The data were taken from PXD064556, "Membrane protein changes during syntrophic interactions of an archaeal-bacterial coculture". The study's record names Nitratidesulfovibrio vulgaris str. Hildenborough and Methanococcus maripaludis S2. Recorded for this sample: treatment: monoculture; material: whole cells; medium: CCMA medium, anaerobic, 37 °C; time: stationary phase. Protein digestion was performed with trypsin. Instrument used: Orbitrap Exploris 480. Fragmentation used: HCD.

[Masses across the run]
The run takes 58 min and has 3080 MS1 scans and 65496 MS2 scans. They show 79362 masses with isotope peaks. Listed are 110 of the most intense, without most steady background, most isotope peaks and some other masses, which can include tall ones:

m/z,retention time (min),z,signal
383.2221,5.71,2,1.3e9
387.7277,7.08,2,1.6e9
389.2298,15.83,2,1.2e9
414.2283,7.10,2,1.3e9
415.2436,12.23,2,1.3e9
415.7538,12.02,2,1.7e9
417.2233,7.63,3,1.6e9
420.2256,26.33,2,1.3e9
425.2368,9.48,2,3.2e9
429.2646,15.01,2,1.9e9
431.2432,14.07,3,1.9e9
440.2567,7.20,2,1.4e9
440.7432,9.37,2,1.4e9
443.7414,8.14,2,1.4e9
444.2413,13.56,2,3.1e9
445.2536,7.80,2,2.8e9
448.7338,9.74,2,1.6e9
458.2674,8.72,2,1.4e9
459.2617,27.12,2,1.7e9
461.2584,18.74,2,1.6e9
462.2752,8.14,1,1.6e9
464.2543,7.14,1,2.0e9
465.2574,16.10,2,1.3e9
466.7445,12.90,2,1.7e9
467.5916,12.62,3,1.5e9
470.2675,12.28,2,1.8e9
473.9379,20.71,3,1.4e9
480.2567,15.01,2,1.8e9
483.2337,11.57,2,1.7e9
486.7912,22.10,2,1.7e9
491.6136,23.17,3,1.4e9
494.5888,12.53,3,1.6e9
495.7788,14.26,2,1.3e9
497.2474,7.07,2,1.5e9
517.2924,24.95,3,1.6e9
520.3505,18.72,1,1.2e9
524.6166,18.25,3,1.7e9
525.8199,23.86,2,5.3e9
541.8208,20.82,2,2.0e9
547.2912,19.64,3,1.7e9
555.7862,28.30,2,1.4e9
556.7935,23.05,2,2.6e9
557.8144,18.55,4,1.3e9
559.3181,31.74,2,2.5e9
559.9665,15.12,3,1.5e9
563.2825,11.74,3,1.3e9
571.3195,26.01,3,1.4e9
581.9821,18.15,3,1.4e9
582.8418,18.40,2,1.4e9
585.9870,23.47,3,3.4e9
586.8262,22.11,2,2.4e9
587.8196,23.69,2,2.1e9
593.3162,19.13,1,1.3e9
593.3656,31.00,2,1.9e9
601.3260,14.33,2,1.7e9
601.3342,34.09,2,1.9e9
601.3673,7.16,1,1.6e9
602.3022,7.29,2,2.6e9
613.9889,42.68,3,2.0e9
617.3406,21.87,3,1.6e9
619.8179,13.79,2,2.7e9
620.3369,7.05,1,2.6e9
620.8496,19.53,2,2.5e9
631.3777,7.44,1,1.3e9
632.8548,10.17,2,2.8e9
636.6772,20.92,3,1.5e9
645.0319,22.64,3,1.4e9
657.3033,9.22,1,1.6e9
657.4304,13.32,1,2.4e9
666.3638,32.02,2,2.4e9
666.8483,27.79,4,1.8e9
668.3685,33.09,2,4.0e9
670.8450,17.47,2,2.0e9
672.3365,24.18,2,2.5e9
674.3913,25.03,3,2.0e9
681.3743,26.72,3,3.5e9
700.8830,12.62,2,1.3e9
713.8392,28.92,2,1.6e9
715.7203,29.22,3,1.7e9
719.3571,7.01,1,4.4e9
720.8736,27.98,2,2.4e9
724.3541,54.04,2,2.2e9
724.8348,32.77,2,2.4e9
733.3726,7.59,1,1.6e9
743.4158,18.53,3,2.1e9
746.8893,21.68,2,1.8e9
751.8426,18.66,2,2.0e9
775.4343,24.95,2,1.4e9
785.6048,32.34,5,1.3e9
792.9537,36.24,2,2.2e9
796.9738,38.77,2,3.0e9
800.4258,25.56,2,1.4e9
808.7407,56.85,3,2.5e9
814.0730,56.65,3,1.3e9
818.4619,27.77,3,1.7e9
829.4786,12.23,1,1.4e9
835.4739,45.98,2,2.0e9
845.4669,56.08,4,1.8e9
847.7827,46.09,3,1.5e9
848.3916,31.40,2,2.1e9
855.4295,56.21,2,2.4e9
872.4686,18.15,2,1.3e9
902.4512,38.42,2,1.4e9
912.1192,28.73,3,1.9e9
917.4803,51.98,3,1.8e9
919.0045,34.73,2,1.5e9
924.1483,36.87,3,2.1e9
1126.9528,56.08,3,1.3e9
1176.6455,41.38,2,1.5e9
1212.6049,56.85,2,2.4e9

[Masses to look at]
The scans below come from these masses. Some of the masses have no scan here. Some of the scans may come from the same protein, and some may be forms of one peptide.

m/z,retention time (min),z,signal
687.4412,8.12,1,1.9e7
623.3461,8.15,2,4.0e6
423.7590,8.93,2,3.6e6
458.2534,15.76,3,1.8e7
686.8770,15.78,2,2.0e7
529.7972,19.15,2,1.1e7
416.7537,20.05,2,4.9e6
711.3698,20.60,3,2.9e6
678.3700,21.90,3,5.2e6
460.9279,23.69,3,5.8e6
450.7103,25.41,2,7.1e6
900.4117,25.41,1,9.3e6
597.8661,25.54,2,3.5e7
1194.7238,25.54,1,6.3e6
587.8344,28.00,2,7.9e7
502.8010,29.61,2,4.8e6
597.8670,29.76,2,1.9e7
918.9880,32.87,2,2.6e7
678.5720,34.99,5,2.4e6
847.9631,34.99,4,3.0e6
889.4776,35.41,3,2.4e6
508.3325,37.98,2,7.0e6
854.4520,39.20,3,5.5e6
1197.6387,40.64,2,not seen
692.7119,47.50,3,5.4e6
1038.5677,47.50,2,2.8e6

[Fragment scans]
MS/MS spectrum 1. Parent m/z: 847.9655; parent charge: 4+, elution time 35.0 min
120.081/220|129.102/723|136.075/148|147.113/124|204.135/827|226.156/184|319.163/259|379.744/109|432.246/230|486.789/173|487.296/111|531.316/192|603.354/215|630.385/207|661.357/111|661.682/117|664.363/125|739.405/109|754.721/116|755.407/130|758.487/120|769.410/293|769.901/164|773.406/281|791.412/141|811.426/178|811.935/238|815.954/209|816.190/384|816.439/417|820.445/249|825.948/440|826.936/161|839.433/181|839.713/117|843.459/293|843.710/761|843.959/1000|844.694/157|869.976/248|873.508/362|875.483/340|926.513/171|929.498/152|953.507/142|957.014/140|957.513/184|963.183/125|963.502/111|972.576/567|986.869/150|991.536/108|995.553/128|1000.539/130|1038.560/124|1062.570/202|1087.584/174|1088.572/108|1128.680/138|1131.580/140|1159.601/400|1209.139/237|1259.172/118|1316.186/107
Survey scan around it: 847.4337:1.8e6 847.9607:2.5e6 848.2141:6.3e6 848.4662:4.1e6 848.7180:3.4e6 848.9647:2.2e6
Marked peaks:
imm(F) 120.081
y1-H2O 129.102
imm(Y) 136.075
y1 147.113
y2 204.135
b2 226.156
y3 319.163
y7++ 379.744
y4 432.246
y9++ 486.789
y5 531.316
b5 603.354
y6 630.385
y7 758.487
b13++ 769.410
b20+++ 773.406
y22+++ 811.426
y15-NH3++ 811.935
y15++ 820.445
b14++ 825.948
p-H2O++++ 843.459
p-NH3++++ 843.710
p-NH3++++ isotope 843.959
y16++ 869.976
y8 873.508
b15++ 875.483
y17++ 926.513
y25+++ 929.498
b25+++ 953.507
b16++ 957.014
b16++ isotope 957.513
y26+++ 963.183
y9 972.576
b17-H2O++ 991.536
b17++ 1000.539
y19++ 1038.560
b28+++ 1062.570
y29+++ 1087.584
y11 1128.680
b20++ 1159.601
b21++ 1209.139
b23++ 1316.186
Proposed peptides: {"KPYLTPKENIESHLVYSFNGVVDKVVIDGK": "almost certain, 99%"}

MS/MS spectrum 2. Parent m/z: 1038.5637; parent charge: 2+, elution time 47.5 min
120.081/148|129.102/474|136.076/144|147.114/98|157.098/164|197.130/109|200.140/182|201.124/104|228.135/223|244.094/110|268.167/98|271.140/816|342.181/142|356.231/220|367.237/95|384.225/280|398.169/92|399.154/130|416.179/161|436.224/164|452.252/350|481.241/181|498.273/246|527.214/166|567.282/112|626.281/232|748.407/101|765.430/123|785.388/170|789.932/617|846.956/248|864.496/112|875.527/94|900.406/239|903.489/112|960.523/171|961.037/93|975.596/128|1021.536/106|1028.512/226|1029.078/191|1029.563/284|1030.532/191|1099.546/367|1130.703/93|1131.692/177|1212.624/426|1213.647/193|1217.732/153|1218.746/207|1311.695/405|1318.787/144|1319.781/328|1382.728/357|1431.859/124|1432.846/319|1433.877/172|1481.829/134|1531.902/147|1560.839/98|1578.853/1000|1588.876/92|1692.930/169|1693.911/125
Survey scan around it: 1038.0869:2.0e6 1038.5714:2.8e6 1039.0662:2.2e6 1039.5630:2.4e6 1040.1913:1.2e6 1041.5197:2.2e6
Marked peaks:
imm(F) 120.081
a2 129.102
y1 147.114
b2 157.098
int PV 197.130
int AK 200.140
int NL 228.135
int PVA 268.167
b3 271.140
int NLN 342.181
a4 356.231
int PVAV 367.237
b4 384.225
y4 452.252
b5-NH3 481.241
b5 498.273
y5 567.282
b8-NH3 748.407
b8 765.430
y7 785.388
y15++ 789.932
y16++ 846.956
b9 864.496
y8 900.406
y17++ 903.489
y18++ 960.523
y9 1028.512
p-H2O++ 1029.563
y10 1099.546
y11 1212.624
y12 1311.695
y13 1382.728
y14 1481.829
y15-H2O 1560.839
y15 1578.853
Proposed peptides: {"GVNLNPVAVIAKDAFDFGTK": "almost certain, 99%"}
Likely co-fragmented peptide: QTADQVLTSGVVANIFLVAK (2+), giving b4 416.179, y11 1130.703, y12 1217.732, y14 1431.859

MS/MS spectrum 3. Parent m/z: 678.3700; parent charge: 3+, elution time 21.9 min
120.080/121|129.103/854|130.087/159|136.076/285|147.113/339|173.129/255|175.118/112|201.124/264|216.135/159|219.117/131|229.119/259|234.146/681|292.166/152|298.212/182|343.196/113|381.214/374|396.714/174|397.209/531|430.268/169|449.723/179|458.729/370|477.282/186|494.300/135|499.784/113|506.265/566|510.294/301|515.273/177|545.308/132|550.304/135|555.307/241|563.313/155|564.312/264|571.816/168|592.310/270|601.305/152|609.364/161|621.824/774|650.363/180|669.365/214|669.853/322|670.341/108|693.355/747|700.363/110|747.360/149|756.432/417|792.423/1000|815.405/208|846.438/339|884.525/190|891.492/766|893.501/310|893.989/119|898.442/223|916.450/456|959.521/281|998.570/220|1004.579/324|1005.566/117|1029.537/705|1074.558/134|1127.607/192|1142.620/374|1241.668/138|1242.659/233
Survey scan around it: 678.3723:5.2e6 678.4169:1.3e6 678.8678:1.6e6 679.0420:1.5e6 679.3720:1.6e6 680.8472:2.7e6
Marked peaks:
int VT-CO 173.129
y1 175.118
int VT 201.124
int SK 216.135
y7++ 396.714
b8-H2O++ 449.723
b8++ 458.729
y4 477.282
b9-H2O++ 506.265
b9++ 515.273
b10++ 571.816
y5 592.310
b5 601.305
y6 693.355
y7 792.423
b7 815.405
y8 891.492
b8-H2O 898.442
b8 916.450
y9 1004.579
b9 1029.537
b10 1142.620
Proposed peptides: {"RTTQNVDTLLVVTDSSKR": "almost certain, 99%"}

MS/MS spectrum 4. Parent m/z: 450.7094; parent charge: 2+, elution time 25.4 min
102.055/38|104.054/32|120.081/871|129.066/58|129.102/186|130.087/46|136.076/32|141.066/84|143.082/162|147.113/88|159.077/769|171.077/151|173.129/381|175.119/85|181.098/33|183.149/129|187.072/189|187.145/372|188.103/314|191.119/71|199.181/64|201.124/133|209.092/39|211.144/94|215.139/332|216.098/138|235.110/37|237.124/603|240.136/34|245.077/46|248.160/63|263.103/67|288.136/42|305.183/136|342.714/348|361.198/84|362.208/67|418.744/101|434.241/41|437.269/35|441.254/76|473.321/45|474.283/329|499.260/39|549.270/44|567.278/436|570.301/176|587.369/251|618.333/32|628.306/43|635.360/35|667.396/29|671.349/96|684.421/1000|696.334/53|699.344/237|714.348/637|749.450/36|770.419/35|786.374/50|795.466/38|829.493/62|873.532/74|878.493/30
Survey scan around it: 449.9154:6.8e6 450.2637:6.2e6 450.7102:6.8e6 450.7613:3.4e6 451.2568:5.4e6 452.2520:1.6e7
Marked peaks:
imm(F) 120.081
y1-H2O 129.102
y1-NH3 130.087
y1 147.113
a2 159.077
b2 187.072
y2 248.160
y3 305.183
y4-H2O 434.241
y5-H2O 549.270
y5 567.278
y6-H2O 696.334
y6 714.348
Proposed peptides: {"DAFDFGTK": "highly likely, 90%"}

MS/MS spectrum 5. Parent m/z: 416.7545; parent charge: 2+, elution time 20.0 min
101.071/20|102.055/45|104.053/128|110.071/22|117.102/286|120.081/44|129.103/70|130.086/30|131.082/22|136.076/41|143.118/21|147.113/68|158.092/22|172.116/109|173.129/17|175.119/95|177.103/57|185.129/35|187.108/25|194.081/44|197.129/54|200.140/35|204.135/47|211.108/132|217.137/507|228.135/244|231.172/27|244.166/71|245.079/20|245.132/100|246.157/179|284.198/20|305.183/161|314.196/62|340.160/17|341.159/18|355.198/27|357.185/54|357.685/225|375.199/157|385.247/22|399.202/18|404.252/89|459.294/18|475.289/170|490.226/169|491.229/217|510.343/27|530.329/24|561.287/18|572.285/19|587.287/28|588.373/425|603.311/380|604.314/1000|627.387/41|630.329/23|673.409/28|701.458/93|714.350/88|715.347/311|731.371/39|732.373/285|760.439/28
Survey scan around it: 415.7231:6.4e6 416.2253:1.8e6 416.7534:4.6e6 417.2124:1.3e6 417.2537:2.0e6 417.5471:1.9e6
Marked peaks:
imm(M) 104.053
y1-H2O 129.103
y1-NH3 130.086
y1 147.113
y2-NH3 187.108
y2 204.135
a2 217.137
b2 245.132
int IAV 284.198
y3 305.183
int IAVT 385.247
y4 404.252
y5 475.289
y6 588.373
y7 701.458
Proposed peptides: {"MIIAVTGK": "almost certain, 99%"}

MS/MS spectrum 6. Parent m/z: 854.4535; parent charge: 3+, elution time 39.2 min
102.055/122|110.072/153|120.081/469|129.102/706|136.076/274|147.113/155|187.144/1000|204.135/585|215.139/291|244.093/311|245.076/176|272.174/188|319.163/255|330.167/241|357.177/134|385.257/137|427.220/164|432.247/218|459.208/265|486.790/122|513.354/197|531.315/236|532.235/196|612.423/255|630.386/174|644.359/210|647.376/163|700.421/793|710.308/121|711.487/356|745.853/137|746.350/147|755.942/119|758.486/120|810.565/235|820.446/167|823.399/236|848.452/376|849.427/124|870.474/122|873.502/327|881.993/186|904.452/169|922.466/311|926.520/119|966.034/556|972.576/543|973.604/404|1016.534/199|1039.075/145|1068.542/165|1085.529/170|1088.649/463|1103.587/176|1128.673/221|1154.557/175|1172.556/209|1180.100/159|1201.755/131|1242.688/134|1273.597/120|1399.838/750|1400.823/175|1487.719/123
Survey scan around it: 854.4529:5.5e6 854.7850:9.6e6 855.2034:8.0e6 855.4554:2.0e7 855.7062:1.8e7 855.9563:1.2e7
Compared with scan 1, the neutral mass is about 827.49 Da lighter. Recurring here: scan 1's y6, y7, y8, y9, y9++, y11, y15++ and y17++. Shifted by that mass, divided by the ion's charge: scan 1's b20++ to 745.853 (b13++ here).
Marked peaks:
a1 102.055
imm(H) 110.072
imm(F) 120.081
y1-H2O 129.102
imm(Y) 136.076
y1 147.113
y2 204.135
b2 244.093
y3 319.163
b3 357.177
y4 432.247
y9++ 486.790
y5 531.315
y6 630.386
b6 710.308
b13++ 745.853
b13++ isotope 746.350
y7 758.486
y15++ 820.446
b7 823.399
p-H2O+++ 848.452
y8 873.502
b8-H2O 904.452
b8 922.466
y17++ 926.520
y9 972.576
b9 1085.529
y11 1128.673
b10-H2O 1154.557
b10 1172.556
Proposed peptides: {"ENIESHLVYSFNGVVDKVVIDGK": "almost certain, 99%"}
Likely co-fragmented peptide: TLDEIQNDVTKETPASFEPTIDYVVVKIPR (4+), giving b2 215.139, y2 272.174, b3 330.167, y3 385.257, b4 459.208, y4 513.354, y5 612.423, y6 711.487, y9 1088.649, y12 1399.838, b13 1487.719

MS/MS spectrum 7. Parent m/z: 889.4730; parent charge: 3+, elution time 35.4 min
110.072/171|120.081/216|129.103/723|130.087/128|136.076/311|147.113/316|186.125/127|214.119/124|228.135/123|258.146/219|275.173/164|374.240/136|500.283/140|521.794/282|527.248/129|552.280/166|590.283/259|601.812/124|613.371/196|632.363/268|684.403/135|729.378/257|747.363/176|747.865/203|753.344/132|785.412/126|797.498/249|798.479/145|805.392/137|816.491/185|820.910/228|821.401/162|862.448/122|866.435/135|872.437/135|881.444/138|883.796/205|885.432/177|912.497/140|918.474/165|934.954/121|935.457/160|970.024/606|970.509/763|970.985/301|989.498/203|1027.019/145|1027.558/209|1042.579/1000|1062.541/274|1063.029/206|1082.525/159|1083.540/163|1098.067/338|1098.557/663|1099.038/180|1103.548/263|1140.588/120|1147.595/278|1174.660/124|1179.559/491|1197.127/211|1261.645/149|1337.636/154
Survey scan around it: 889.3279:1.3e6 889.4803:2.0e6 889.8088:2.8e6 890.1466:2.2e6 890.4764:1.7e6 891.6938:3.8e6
Marked peaks:
y1-H2O 129.103
y1-NH3 130.087
y1 147.113
b5 500.283
y10++ 521.794
int PDSNL 527.248
b6 613.371
y6 632.363
b7 684.403
b15-H2O++ 747.363
b15-NH3++ 747.865
b8 797.498
y8-H2O 798.479
y8 816.491
p-NH3+++ 883.796
y18++ 935.457
y10 1042.579
y22++ 1140.588
Proposed peptides: {"SGKNILAIDADPDSNLPEALGVEVTK": "highly likely, 90%"}

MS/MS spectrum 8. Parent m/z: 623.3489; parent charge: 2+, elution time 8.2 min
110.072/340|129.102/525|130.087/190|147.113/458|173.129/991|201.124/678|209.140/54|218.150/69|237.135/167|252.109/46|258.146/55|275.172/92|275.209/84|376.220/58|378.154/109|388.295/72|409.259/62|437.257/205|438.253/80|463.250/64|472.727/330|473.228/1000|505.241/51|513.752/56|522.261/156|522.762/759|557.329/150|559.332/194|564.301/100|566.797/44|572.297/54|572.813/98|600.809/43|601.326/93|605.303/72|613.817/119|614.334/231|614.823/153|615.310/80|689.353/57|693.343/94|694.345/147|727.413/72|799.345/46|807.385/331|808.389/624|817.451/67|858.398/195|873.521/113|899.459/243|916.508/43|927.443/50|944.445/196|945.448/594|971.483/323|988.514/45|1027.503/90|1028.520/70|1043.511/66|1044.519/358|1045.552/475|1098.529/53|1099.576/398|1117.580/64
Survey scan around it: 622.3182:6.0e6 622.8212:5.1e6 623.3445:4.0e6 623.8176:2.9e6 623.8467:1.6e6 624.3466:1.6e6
Marked peaks:
y1-H2O 129.102
y1-NH3 130.087
y1 147.113
a2 173.129
b2 201.124
b3 258.146
y2 275.209
y3 388.295
y7++ 437.257
p-H2O++ 614.334
b8 858.398
y7 873.521
b9 971.483
b10 1099.576
Proposed peptides: {"TVGDAREELKK": "almost certain, 99%"}

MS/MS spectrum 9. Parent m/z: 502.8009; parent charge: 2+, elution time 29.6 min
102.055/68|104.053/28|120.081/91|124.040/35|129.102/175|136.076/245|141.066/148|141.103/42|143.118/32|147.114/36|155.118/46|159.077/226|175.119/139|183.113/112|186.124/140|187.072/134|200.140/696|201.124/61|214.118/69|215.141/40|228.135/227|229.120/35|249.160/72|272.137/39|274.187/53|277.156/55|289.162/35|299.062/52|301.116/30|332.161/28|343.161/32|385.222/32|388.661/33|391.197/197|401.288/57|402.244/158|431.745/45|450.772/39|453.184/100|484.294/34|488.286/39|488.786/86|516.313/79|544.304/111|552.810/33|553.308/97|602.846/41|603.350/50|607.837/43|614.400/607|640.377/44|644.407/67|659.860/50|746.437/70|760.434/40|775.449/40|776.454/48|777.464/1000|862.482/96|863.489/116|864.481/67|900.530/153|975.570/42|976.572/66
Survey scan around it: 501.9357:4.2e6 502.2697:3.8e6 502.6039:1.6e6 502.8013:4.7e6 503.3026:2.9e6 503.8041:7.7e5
Marked peaks:
imm(Y) 136.076
y1 175.119
a2 200.140
b2 228.135
int LY-CO 249.160
y2-NH3 272.137
int LY 277.156
y2 289.162
y3-NH3 385.222
b3 391.197
y3 402.244
b5 603.350
y5 614.400
y6-NH3 760.434
y6 777.464
Proposed peptides: {"NLYLVLNR": "almost certain, 98%"}
Likely co-fragmented peptide: GENVELSMKDLIR (3+), giving b2 187.072, b3 301.116, y3 401.288, y4 516.313, y5 644.407, y6 775.449, y7 862.482, y8 975.570

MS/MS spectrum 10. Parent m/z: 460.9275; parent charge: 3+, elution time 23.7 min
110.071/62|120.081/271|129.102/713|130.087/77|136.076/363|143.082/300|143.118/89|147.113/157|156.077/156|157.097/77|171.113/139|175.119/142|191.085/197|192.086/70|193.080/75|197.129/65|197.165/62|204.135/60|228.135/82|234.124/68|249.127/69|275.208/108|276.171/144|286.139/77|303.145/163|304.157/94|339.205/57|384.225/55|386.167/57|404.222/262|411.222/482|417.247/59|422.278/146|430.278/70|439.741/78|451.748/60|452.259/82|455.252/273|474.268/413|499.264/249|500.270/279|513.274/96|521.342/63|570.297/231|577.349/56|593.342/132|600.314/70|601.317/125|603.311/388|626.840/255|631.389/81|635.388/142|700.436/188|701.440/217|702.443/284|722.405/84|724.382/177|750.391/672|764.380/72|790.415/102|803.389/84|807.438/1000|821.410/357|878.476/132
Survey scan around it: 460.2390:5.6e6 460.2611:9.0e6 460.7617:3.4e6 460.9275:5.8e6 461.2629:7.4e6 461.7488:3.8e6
Marked peaks:
imm(F) 120.081
y1 175.119
b3-NH3 339.205
y3 417.247
y7++ 439.741
p-NH3+++ 455.252
y4 474.268
y8++ 513.274
y9++ 570.297
y5 603.311
y10++ 626.840
b5 631.389
y7 878.476
Proposed peptides: {"KLNFKFEGIER": "almost certain, 99%"}

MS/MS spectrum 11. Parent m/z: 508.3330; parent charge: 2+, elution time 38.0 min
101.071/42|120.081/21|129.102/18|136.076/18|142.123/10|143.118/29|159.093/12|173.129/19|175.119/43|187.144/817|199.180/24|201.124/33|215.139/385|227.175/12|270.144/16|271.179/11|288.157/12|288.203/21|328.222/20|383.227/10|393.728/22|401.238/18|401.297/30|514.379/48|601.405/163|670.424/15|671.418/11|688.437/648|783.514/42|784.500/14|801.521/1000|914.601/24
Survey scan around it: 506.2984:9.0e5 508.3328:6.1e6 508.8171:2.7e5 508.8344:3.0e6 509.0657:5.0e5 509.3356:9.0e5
Marked peaks:
int LS-CO 173.129
y1 175.119
a2 187.144
int LL-CO 199.180
int LS 201.124
b2 215.139
int LL 227.175
int LSS-H2O 270.144
y2-NH3 271.179
int LSS 288.157
y2 288.203
b3 328.222
int LLSS 401.238
y5 601.405
y6-H2O 670.424
y6 688.437
y7-H2O 783.514
y7-NH3 784.500
y7 801.521
y8 914.601
Proposed peptides: {"TLLSSLIIR": "almost certain, 99%"}

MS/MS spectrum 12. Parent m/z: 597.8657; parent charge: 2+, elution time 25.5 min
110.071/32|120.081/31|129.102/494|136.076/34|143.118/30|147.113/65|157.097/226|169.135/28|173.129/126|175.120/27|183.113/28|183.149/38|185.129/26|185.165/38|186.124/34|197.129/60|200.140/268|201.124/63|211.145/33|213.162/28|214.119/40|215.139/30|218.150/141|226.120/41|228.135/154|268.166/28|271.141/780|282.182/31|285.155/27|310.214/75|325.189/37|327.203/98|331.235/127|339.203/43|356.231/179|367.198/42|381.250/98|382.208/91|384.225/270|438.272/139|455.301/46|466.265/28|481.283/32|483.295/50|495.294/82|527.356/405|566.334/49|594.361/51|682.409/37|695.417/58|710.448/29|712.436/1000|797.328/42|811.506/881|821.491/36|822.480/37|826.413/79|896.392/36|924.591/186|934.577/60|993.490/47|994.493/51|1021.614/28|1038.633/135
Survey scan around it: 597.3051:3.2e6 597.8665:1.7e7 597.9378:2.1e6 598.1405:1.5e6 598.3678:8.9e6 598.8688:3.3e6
Relative to scan 2, this peptide measures about 881.40 Da lighter. Shared peaks include that scan's b2, b3, b4 and y1. Shifted by that mass: that scan's y10 to 218.150 (y2 here), y11 to 331.235 (y3 here).
Marked peaks:
a2 129.102
y1 147.113
b2 157.097
int PV-CO 169.135
int IA 185.129
int VI-CO 185.165
int VN-CO 186.124
int PV 197.129
y2-H2O 200.140
y2-NH3 201.124
int VI 213.162
int VN 214.119
y2 218.150
int NL 228.135
int PVA 268.166
b3 271.141
int LNP 325.189
int VNL 327.203
y3 331.235
a4 356.231
b4-NH3 367.198
int NPVA 382.208
b4 384.225
y8 811.506
y9 924.591
y10-NH3 1021.614
y10 1038.633
Proposed peptides: {"GVNLNPVAVIAK": "almost certain, 99%"}

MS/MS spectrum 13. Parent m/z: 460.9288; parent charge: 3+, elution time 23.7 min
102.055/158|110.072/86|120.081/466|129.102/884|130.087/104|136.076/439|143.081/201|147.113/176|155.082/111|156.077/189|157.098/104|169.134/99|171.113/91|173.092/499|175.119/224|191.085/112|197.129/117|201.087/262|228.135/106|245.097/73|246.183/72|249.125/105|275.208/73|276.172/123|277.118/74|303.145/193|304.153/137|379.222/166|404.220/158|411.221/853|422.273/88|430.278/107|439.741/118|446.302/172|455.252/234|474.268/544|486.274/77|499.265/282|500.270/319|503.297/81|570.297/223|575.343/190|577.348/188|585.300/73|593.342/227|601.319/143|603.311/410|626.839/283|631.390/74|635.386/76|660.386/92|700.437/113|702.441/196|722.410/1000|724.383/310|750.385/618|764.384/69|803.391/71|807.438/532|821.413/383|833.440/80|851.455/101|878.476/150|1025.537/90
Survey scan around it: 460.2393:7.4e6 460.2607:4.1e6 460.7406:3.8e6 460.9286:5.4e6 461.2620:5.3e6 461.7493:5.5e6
Same precursor as scan 10 and at about the same time. Shared peaks include scan 10's b5, y1, y4, y5, y7, y7++, y9++ and y10++.
Marked peaks:
imm(E) 102.055
imm(F) 120.081
y1 175.119
y7++ 439.741
p-NH3+++ 455.252
y4 474.268
b4-NH3 486.274
b4 503.297
y9++ 570.297
y5-H2O 585.300
y5 603.311
y10++ 626.839
b5 631.390
y6 750.385
y7 878.476
y8 1025.537
Proposed peptides: {"KLNFKFEGIER": "almost certain, 99%"}

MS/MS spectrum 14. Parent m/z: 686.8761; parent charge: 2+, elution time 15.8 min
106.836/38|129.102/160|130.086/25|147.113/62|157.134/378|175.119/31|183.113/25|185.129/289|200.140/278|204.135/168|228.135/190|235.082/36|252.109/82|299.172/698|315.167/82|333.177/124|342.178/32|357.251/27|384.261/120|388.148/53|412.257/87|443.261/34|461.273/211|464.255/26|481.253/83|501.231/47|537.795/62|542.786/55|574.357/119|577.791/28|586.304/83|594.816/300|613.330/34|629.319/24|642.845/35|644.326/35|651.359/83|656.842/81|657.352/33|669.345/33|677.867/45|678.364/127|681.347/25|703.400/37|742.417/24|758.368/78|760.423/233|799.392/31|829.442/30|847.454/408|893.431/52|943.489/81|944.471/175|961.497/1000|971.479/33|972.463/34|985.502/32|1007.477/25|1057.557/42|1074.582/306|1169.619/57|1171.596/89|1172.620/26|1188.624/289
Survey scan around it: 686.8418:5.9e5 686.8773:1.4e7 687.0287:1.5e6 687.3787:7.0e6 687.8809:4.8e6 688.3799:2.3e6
Marked peaks:
y1-H2O 129.102
y1-NH3 130.086
y1 147.113
a2 157.134
b2 185.129
int LN-CO 200.140
y2 204.135
int LN 228.135
b3 299.172
y3-H2O 315.167
y3 333.177
int NIN 342.178
a4 384.261
int NSGE 388.148
b4 412.257
y4-H2O 443.261
y4 461.273
y9++ 481.253
y10++ 537.795
y5 574.357
y11-NH3++ 586.304
y11++ 594.816
b6 613.330
y12-NH3++ 642.845
y12++ 651.359
p-H2O++ 677.867
p-NH3++ 678.364
y6 703.400
y7-H2O 742.417
y7 760.423
b8 799.392
y8-H2O 829.442
y8 847.454
y9-H2O 943.489
y9-NH3 944.471
y9 961.497
y10-NH3 1057.557
y10 1074.582
b11 1169.619
y11-NH3 1171.596
y11 1188.624
Proposed peptides: {"ALNINSGEIKEGK": "almost certain, 99%"}

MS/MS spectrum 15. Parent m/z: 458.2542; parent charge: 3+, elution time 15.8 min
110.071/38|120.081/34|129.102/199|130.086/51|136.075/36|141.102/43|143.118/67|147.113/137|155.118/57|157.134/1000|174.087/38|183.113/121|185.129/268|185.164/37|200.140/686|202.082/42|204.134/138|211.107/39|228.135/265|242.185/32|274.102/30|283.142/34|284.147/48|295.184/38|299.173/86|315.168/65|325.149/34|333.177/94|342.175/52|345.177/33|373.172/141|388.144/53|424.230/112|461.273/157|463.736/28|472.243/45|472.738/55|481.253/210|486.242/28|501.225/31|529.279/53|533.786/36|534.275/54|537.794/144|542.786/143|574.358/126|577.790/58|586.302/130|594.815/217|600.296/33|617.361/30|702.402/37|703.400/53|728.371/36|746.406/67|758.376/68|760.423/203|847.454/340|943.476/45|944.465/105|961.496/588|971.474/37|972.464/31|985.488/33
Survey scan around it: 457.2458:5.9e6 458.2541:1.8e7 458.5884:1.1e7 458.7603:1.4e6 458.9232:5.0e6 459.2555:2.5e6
The same neutral mass as scan 14, in a different charge state and at about the same time. Shared peaks include scan 14's y5, y6, y7, y8, y9, y9++, y10++ and y11++.
Marked peaks:
y1-H2O 129.102
y1-NH3 130.086
y1 147.113
a2 157.134
int NS-CO 174.087
b2 185.129
int LN-CO 200.140
int NS 202.082
y2 204.134
int LN 228.135
int IK 242.185
int SGE 274.102
b3 299.173
y3-H2O 315.168
y3 333.177
int NSGE 388.144
y8++ 424.230
y4 461.273
y9-H2O++ 472.243
y9-NH3++ 472.738
y9++ 481.253
y10-NH3++ 529.279
y10++ 537.794
y5 574.358
y11-NH3++ 586.302
y11++ 594.815
y6 703.400
y7 760.423
y8 847.454
y9-NH3 944.465
y9 961.496
Proposed peptides: {"ALNINSGEIKEGK": "almost certain, 99%"}

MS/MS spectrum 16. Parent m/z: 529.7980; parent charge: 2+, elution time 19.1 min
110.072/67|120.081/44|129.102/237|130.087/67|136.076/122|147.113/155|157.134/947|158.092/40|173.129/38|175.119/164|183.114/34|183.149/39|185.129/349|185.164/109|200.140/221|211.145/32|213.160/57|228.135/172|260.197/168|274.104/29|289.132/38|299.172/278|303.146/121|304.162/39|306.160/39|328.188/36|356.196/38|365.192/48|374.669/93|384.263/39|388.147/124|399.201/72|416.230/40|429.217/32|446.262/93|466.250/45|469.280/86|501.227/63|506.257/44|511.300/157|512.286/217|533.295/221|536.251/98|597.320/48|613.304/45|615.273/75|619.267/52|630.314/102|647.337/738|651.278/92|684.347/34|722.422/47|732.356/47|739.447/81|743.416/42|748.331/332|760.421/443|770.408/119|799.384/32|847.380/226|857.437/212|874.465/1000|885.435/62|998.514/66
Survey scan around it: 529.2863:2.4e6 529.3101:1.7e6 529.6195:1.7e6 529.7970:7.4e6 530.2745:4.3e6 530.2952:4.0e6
Relative to scan 14, the neutral mass is about 314.16 Da lighter. Recurring here: scan 14's b2, b3 and y1. Shifted by that mass: scan 14's y5 to 260.197 (y2 here), y7 to 446.262 (y4 here), y8 to 533.295 (y5 here), y9 to 647.337 (y6 here), y10 to 760.421 (y7 here).
Marked peaks:
y1-H2O 129.102
y1-NH3 130.087
y1 147.113
a2 157.134
b2 185.129
int LN-CO 200.140
int LN 228.135
y2 260.197
int SGE 274.104
b3 299.172
int NSGE 388.147
y4 446.262
y5 533.295
y6-NH3 630.314
y6 647.337
y7 760.421
y8-NH3 857.437
y8 874.465
Proposed peptides: {"ALNINSGEIK": "almost certain, 99%"}
Likely co-fragmented peptide: KILVNGNVPDTEMR (3+), giving y1 175.119, y2 306.160, y4 536.251, y5 651.278, b7 739.447, y6 748.331

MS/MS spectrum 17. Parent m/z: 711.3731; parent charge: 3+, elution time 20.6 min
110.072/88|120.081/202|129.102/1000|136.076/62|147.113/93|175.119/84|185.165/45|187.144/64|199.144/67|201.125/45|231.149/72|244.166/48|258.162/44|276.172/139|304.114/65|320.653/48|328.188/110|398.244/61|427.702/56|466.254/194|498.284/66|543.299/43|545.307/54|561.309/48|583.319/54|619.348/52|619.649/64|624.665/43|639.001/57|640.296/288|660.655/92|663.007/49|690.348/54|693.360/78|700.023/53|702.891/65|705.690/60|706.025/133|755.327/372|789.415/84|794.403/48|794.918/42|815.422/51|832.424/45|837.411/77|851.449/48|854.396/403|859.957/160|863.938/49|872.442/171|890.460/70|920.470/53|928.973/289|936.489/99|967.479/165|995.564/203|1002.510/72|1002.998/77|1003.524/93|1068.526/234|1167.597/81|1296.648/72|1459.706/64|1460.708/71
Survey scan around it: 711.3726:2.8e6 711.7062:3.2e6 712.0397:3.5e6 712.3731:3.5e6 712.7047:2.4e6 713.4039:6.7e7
Marked peaks: none
Proposed peptides: unidentified

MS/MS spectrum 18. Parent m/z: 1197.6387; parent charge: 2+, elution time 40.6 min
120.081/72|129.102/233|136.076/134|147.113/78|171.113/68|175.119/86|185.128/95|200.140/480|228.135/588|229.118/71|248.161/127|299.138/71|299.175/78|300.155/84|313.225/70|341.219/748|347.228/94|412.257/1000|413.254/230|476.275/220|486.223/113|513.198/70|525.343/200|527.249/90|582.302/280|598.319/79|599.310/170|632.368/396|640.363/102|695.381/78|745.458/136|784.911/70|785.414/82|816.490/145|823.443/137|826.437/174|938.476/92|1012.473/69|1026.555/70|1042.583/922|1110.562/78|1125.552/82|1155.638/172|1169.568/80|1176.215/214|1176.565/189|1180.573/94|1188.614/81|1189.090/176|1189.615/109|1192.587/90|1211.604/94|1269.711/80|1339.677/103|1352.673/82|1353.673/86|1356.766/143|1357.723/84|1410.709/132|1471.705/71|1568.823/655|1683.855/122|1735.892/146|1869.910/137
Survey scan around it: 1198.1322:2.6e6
Against scan 7, this peptide measures about 272.13 Da lighter. The peaks in common include that scan's y1, y6, y8 and y10.
Marked peaks:
y1-H2O 129.102
y1 147.113
int LG 171.113
int LA 185.128
a2 200.140
b2 228.135
int ID 229.118
y2 248.161
int AID 300.155
a3 313.225
b3 341.219
y3 347.228
b4 412.257
y4 476.275
b5 525.343
int PDSNL 527.249
y6 632.368
b6 640.363
y7 745.458
y15++ 784.911
y15++ isotope 785.414
y8 816.490
b8 826.437
y10 1042.583
b11 1125.552
p-H2O++ 1188.614
y12 1269.711
b13 1352.673
b13 isotope 1353.673
y15 1568.823
y16 1683.855
y18 1869.910
Proposed peptides: {"NILAIDADPDSNLPEALGVEVTK": "highly likely, 90%"}

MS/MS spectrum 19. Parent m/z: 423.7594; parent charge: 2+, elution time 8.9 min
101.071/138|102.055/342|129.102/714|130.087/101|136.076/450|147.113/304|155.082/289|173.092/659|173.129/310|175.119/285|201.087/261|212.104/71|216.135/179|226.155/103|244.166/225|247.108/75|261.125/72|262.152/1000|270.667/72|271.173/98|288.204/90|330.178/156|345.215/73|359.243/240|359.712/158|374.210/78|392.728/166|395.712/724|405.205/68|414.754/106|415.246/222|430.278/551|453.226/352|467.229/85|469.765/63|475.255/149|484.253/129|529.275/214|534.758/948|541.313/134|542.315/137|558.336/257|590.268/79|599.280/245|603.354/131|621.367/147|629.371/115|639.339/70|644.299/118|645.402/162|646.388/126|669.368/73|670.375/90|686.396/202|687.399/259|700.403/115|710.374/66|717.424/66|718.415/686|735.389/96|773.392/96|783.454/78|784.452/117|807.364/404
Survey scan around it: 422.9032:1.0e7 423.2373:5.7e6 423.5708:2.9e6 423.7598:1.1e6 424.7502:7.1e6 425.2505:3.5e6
Compared with scan 1, this peptide measures about 2542.33 Da lighter. Shared peaks include scan 1's b2, b5 and y1.
Marked peaks:
y1-H2O 129.102
y1-NH3 130.087
imm(Y) 136.076
y1 147.113
b2 226.155
y2 244.166
y3 345.215
y6++ 359.712
p-H2O++ 414.754
p-NH3++ 415.246
b5 603.354
y5 621.367
b6 700.403
y6 718.415
Proposed peptides: {"KPYLTPK": "highly likely, 95%"}
Likely co-fragmented peptide: SKNPGPGAQAAIR (3+), giving y1 175.119, b2 216.135, y2 288.204, b3 330.178, y3 359.243, y4 430.278, b5 484.253, y5 558.336, y6 629.371, y7 686.396, y8 783.454

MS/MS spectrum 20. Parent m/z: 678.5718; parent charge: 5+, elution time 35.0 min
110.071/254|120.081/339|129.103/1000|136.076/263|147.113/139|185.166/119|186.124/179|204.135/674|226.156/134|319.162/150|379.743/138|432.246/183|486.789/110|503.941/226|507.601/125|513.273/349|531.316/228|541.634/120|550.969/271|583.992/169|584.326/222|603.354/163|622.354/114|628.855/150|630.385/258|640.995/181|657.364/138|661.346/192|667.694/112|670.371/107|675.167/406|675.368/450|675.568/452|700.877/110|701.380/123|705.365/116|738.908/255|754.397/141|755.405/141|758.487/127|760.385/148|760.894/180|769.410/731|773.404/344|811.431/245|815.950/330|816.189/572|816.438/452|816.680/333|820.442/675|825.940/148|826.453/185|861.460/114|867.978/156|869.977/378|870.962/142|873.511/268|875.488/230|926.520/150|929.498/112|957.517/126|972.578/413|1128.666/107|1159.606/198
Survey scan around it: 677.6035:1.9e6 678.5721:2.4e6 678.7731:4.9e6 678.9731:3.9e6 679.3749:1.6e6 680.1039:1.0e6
The same neutral mass as scan 1, at another charge and at about the same time. Shared peaks include scan 1's y9, y9++, y11, y15++, y16++, y17++, y22+++ and y25+++.
Marked peaks:
imm(H) 110.071
imm(F) 120.081
y1-H2O 129.103
imm(Y) 136.076
y1 147.113
y2-H2O 186.124
y2 204.135
b2 226.156
y3 319.162
y7++ 379.743
y4 432.246
y9++ 486.789
b13+++ 513.273
y5 531.316
b14+++ 550.969
b15+++ 583.992
b10-NH3++ 584.326
b5 603.354
y6 630.385
b11++ 657.364
p-NH3^5 675.167
p-NH3^5 isotope 675.368
p-NH3^5 2nd isotope 675.568
b12++ 700.877
b12++ isotope 701.380
y14++ 738.908
b19+++ 754.397
y7 758.487
b13-NH3++ 760.894
b13++ 769.410
b20+++ 773.404
y22+++ 811.431
y15++ 820.442
b14++ 825.940
y16-NH3++ 861.460
y16++ 869.977
y8 873.511
b15++ 875.488
y17++ 926.520
y25+++ 929.498
y9 972.578
y11 1128.666
b20++ 1159.606
Proposed peptides: {"KPYLTPKENIESHLVYSFNGVVDKVVIDGK": "almost certain, 99%"}

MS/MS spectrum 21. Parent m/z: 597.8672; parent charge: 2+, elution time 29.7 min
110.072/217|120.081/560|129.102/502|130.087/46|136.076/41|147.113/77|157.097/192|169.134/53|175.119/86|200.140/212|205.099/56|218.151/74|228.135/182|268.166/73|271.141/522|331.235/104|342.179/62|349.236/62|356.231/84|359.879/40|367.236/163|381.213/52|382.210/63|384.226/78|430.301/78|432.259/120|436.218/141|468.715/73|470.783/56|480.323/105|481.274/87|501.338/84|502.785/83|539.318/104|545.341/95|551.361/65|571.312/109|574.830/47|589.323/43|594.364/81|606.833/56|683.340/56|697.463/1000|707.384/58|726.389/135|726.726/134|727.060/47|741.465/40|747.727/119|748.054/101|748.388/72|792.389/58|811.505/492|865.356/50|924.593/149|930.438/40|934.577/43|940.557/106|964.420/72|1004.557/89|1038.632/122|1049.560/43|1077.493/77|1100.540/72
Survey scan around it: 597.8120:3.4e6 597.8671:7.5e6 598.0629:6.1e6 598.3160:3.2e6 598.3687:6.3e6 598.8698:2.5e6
The same precursor as scan 12, but 4 min later. Recurring here: that scan's b3, b4, y1, y2, y3, y8, y9 and y10.
Marked peaks:
a2 129.102
y1-NH3 130.087
y1 147.113
b2 157.097
y2-H2O 200.140
y2 218.151
int NL 228.135
int PVA 268.166
b3 271.141
y3 331.235
int NLN 342.179
y7++ 349.236
a4 356.231
int PVAV 367.236
int NPVA 382.210
b4 384.226
y4 430.301
y5 501.338
int PVAVIA 551.361
y7 697.463
y8 811.505
y9 924.593
y10 1038.632
Proposed peptides: {"GVNLNPVAVIAK": "almost certain, 99%"}
Likely co-fragmented peptide: FGEMERDVLVAHGAAM(ox)LLKER (4+), giving y1 175.119, b2 205.099, y3 432.259, y4 545.341, b7 865.356, b8 964.420, y9 1004.557

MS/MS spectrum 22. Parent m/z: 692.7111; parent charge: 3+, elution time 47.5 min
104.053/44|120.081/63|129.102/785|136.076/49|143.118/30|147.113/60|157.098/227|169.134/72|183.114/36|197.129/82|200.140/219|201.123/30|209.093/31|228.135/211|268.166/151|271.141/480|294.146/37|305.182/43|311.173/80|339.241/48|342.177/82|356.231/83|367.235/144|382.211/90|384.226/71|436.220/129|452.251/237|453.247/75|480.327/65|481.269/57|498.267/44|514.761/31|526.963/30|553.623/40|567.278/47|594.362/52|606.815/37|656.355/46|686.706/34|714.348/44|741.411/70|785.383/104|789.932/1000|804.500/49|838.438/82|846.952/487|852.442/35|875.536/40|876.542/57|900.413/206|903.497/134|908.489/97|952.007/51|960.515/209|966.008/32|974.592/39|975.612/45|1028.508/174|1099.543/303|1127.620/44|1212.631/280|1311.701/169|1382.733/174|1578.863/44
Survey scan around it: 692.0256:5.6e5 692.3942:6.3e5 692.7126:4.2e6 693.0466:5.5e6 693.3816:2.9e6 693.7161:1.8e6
The same neutral mass as scan 2, in a different charge state and at about the same time. The peaks in common include that scan's y11, y12, y13, y15, y15++, y16++, y17++ and y18++.
Marked peaks:
imm(F) 120.081
a2 129.102
y1 147.113
b2 157.098
int PV-CO 169.134
int PV 197.129
int AK 200.140
int NL 228.135
int PVA 268.166
b3 271.141
y3 305.182
int NPV 311.173
int NLN 342.177
a4 356.231
int PVAV 367.235
int NPVA 382.211
b4 384.226
y4 452.251
b5 498.267
y9++ 514.761
y5 567.278
y11++ 606.815
y12++ 656.355
p-H2O+++ 686.706
y6 714.348
y14++ 741.411
y7 785.383
y15++ 789.932
y16-NH3++ 838.438
y16++ 846.952
y8 900.413
y17++ 903.497
y18-NH3++ 952.007
y18++ 960.515
y9 1028.508
y10 1099.543
y11 1212.631
y12 1311.701
y13 1382.733
y15 1578.863
Proposed peptides: {"GVNLNPVAVIAKDAFDFGTK": "almost certain, 99%"}

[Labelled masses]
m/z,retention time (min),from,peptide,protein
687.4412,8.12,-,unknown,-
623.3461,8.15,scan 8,TVGDAREELKK,CobQ/CobB/MinD/ParA nucleotide binding domain-containing protein (Q6LYK9)
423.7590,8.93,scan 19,KPYLTPK,dadD
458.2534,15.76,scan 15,ALNINSGEIKEGK,dadD
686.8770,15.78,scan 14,ALNINSGEIKEGK,dadD
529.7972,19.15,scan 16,ALNINSGEIK,dadD
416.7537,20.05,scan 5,MIIAVTGK,CobQ/CobB/MinD/ParA nucleotide binding domain-containing protein (Q6LYK9)
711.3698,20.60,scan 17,unknown,-
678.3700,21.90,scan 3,RTTQNVDTLLVVTDSSKR,CobQ/CobB/MinD/ParA nucleotide binding domain-containing protein (Q6LYK9)
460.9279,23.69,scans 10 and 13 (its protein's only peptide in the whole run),KLNFKFEGIER,Acetyltransferase related protein (Q6LYU5) (rests on one peptide)
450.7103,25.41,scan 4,DAFDFGTK,dadD
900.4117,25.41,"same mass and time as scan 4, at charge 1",DAFDFGTK,dadD
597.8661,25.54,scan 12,GVNLNPVAVIAK,dadD
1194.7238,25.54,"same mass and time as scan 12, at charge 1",GVNLNPVAVIAK,dadD
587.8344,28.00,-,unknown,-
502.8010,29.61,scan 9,NLYLVLNR,CobQ/CobB/MinD/ParA nucleotide binding domain-containing protein (Q6LYK9)
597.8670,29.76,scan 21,GVNLNPVAVIAK,dadD
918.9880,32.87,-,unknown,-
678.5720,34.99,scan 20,KPYLTPKENIESHLVYSFNGVVDKVVIDGK,dadD
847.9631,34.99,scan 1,KPYLTPKENIESHLVYSFNGVVDKVVIDGK,dadD
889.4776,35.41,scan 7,SGKNILAIDADPDSNLPEALGVEVTK,CobQ/CobB/MinD/ParA nucleotide binding domain-containing protein (Q6LYK9)
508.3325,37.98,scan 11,TLLSSLIIR,CobQ/CobB/MinD/ParA nucleotide binding domain-containing protein (Q6LYK9)
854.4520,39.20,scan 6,ENIESHLVYSFNGVVDKVVIDGK,dadD
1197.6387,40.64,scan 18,NILAIDADPDSNLPEALGVEVTK,CobQ/CobB/MinD/ParA nucleotide binding domain-containing protein (Q6LYK9)
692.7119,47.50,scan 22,GVNLNPVAVIAKDAFDFGTK,dadD
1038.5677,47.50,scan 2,GVNLNPVAVIAKDAFDFGTK,dadD

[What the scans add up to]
- Scans 1, 2, 4, 6, 12, 14, 15, 16, 19, 20, 21 and 22: 8 peptides of 5'-deoxyadenosine deaminase (dadD, Q6LX61). These scans cover residues 317-336, 341-353 and 364-393 of its 422 residues.
- Scans 3, 5, 7, 8, 9, 11 and 18: 7 peptides of CobQ/CobB/MinD/ParA nucleotide binding domain-containing protein (MMP0982, Q6LYK9). These scans cover residues 1-8, 14-22, 27-63, 143-160 and 181-188 of its 250 residues.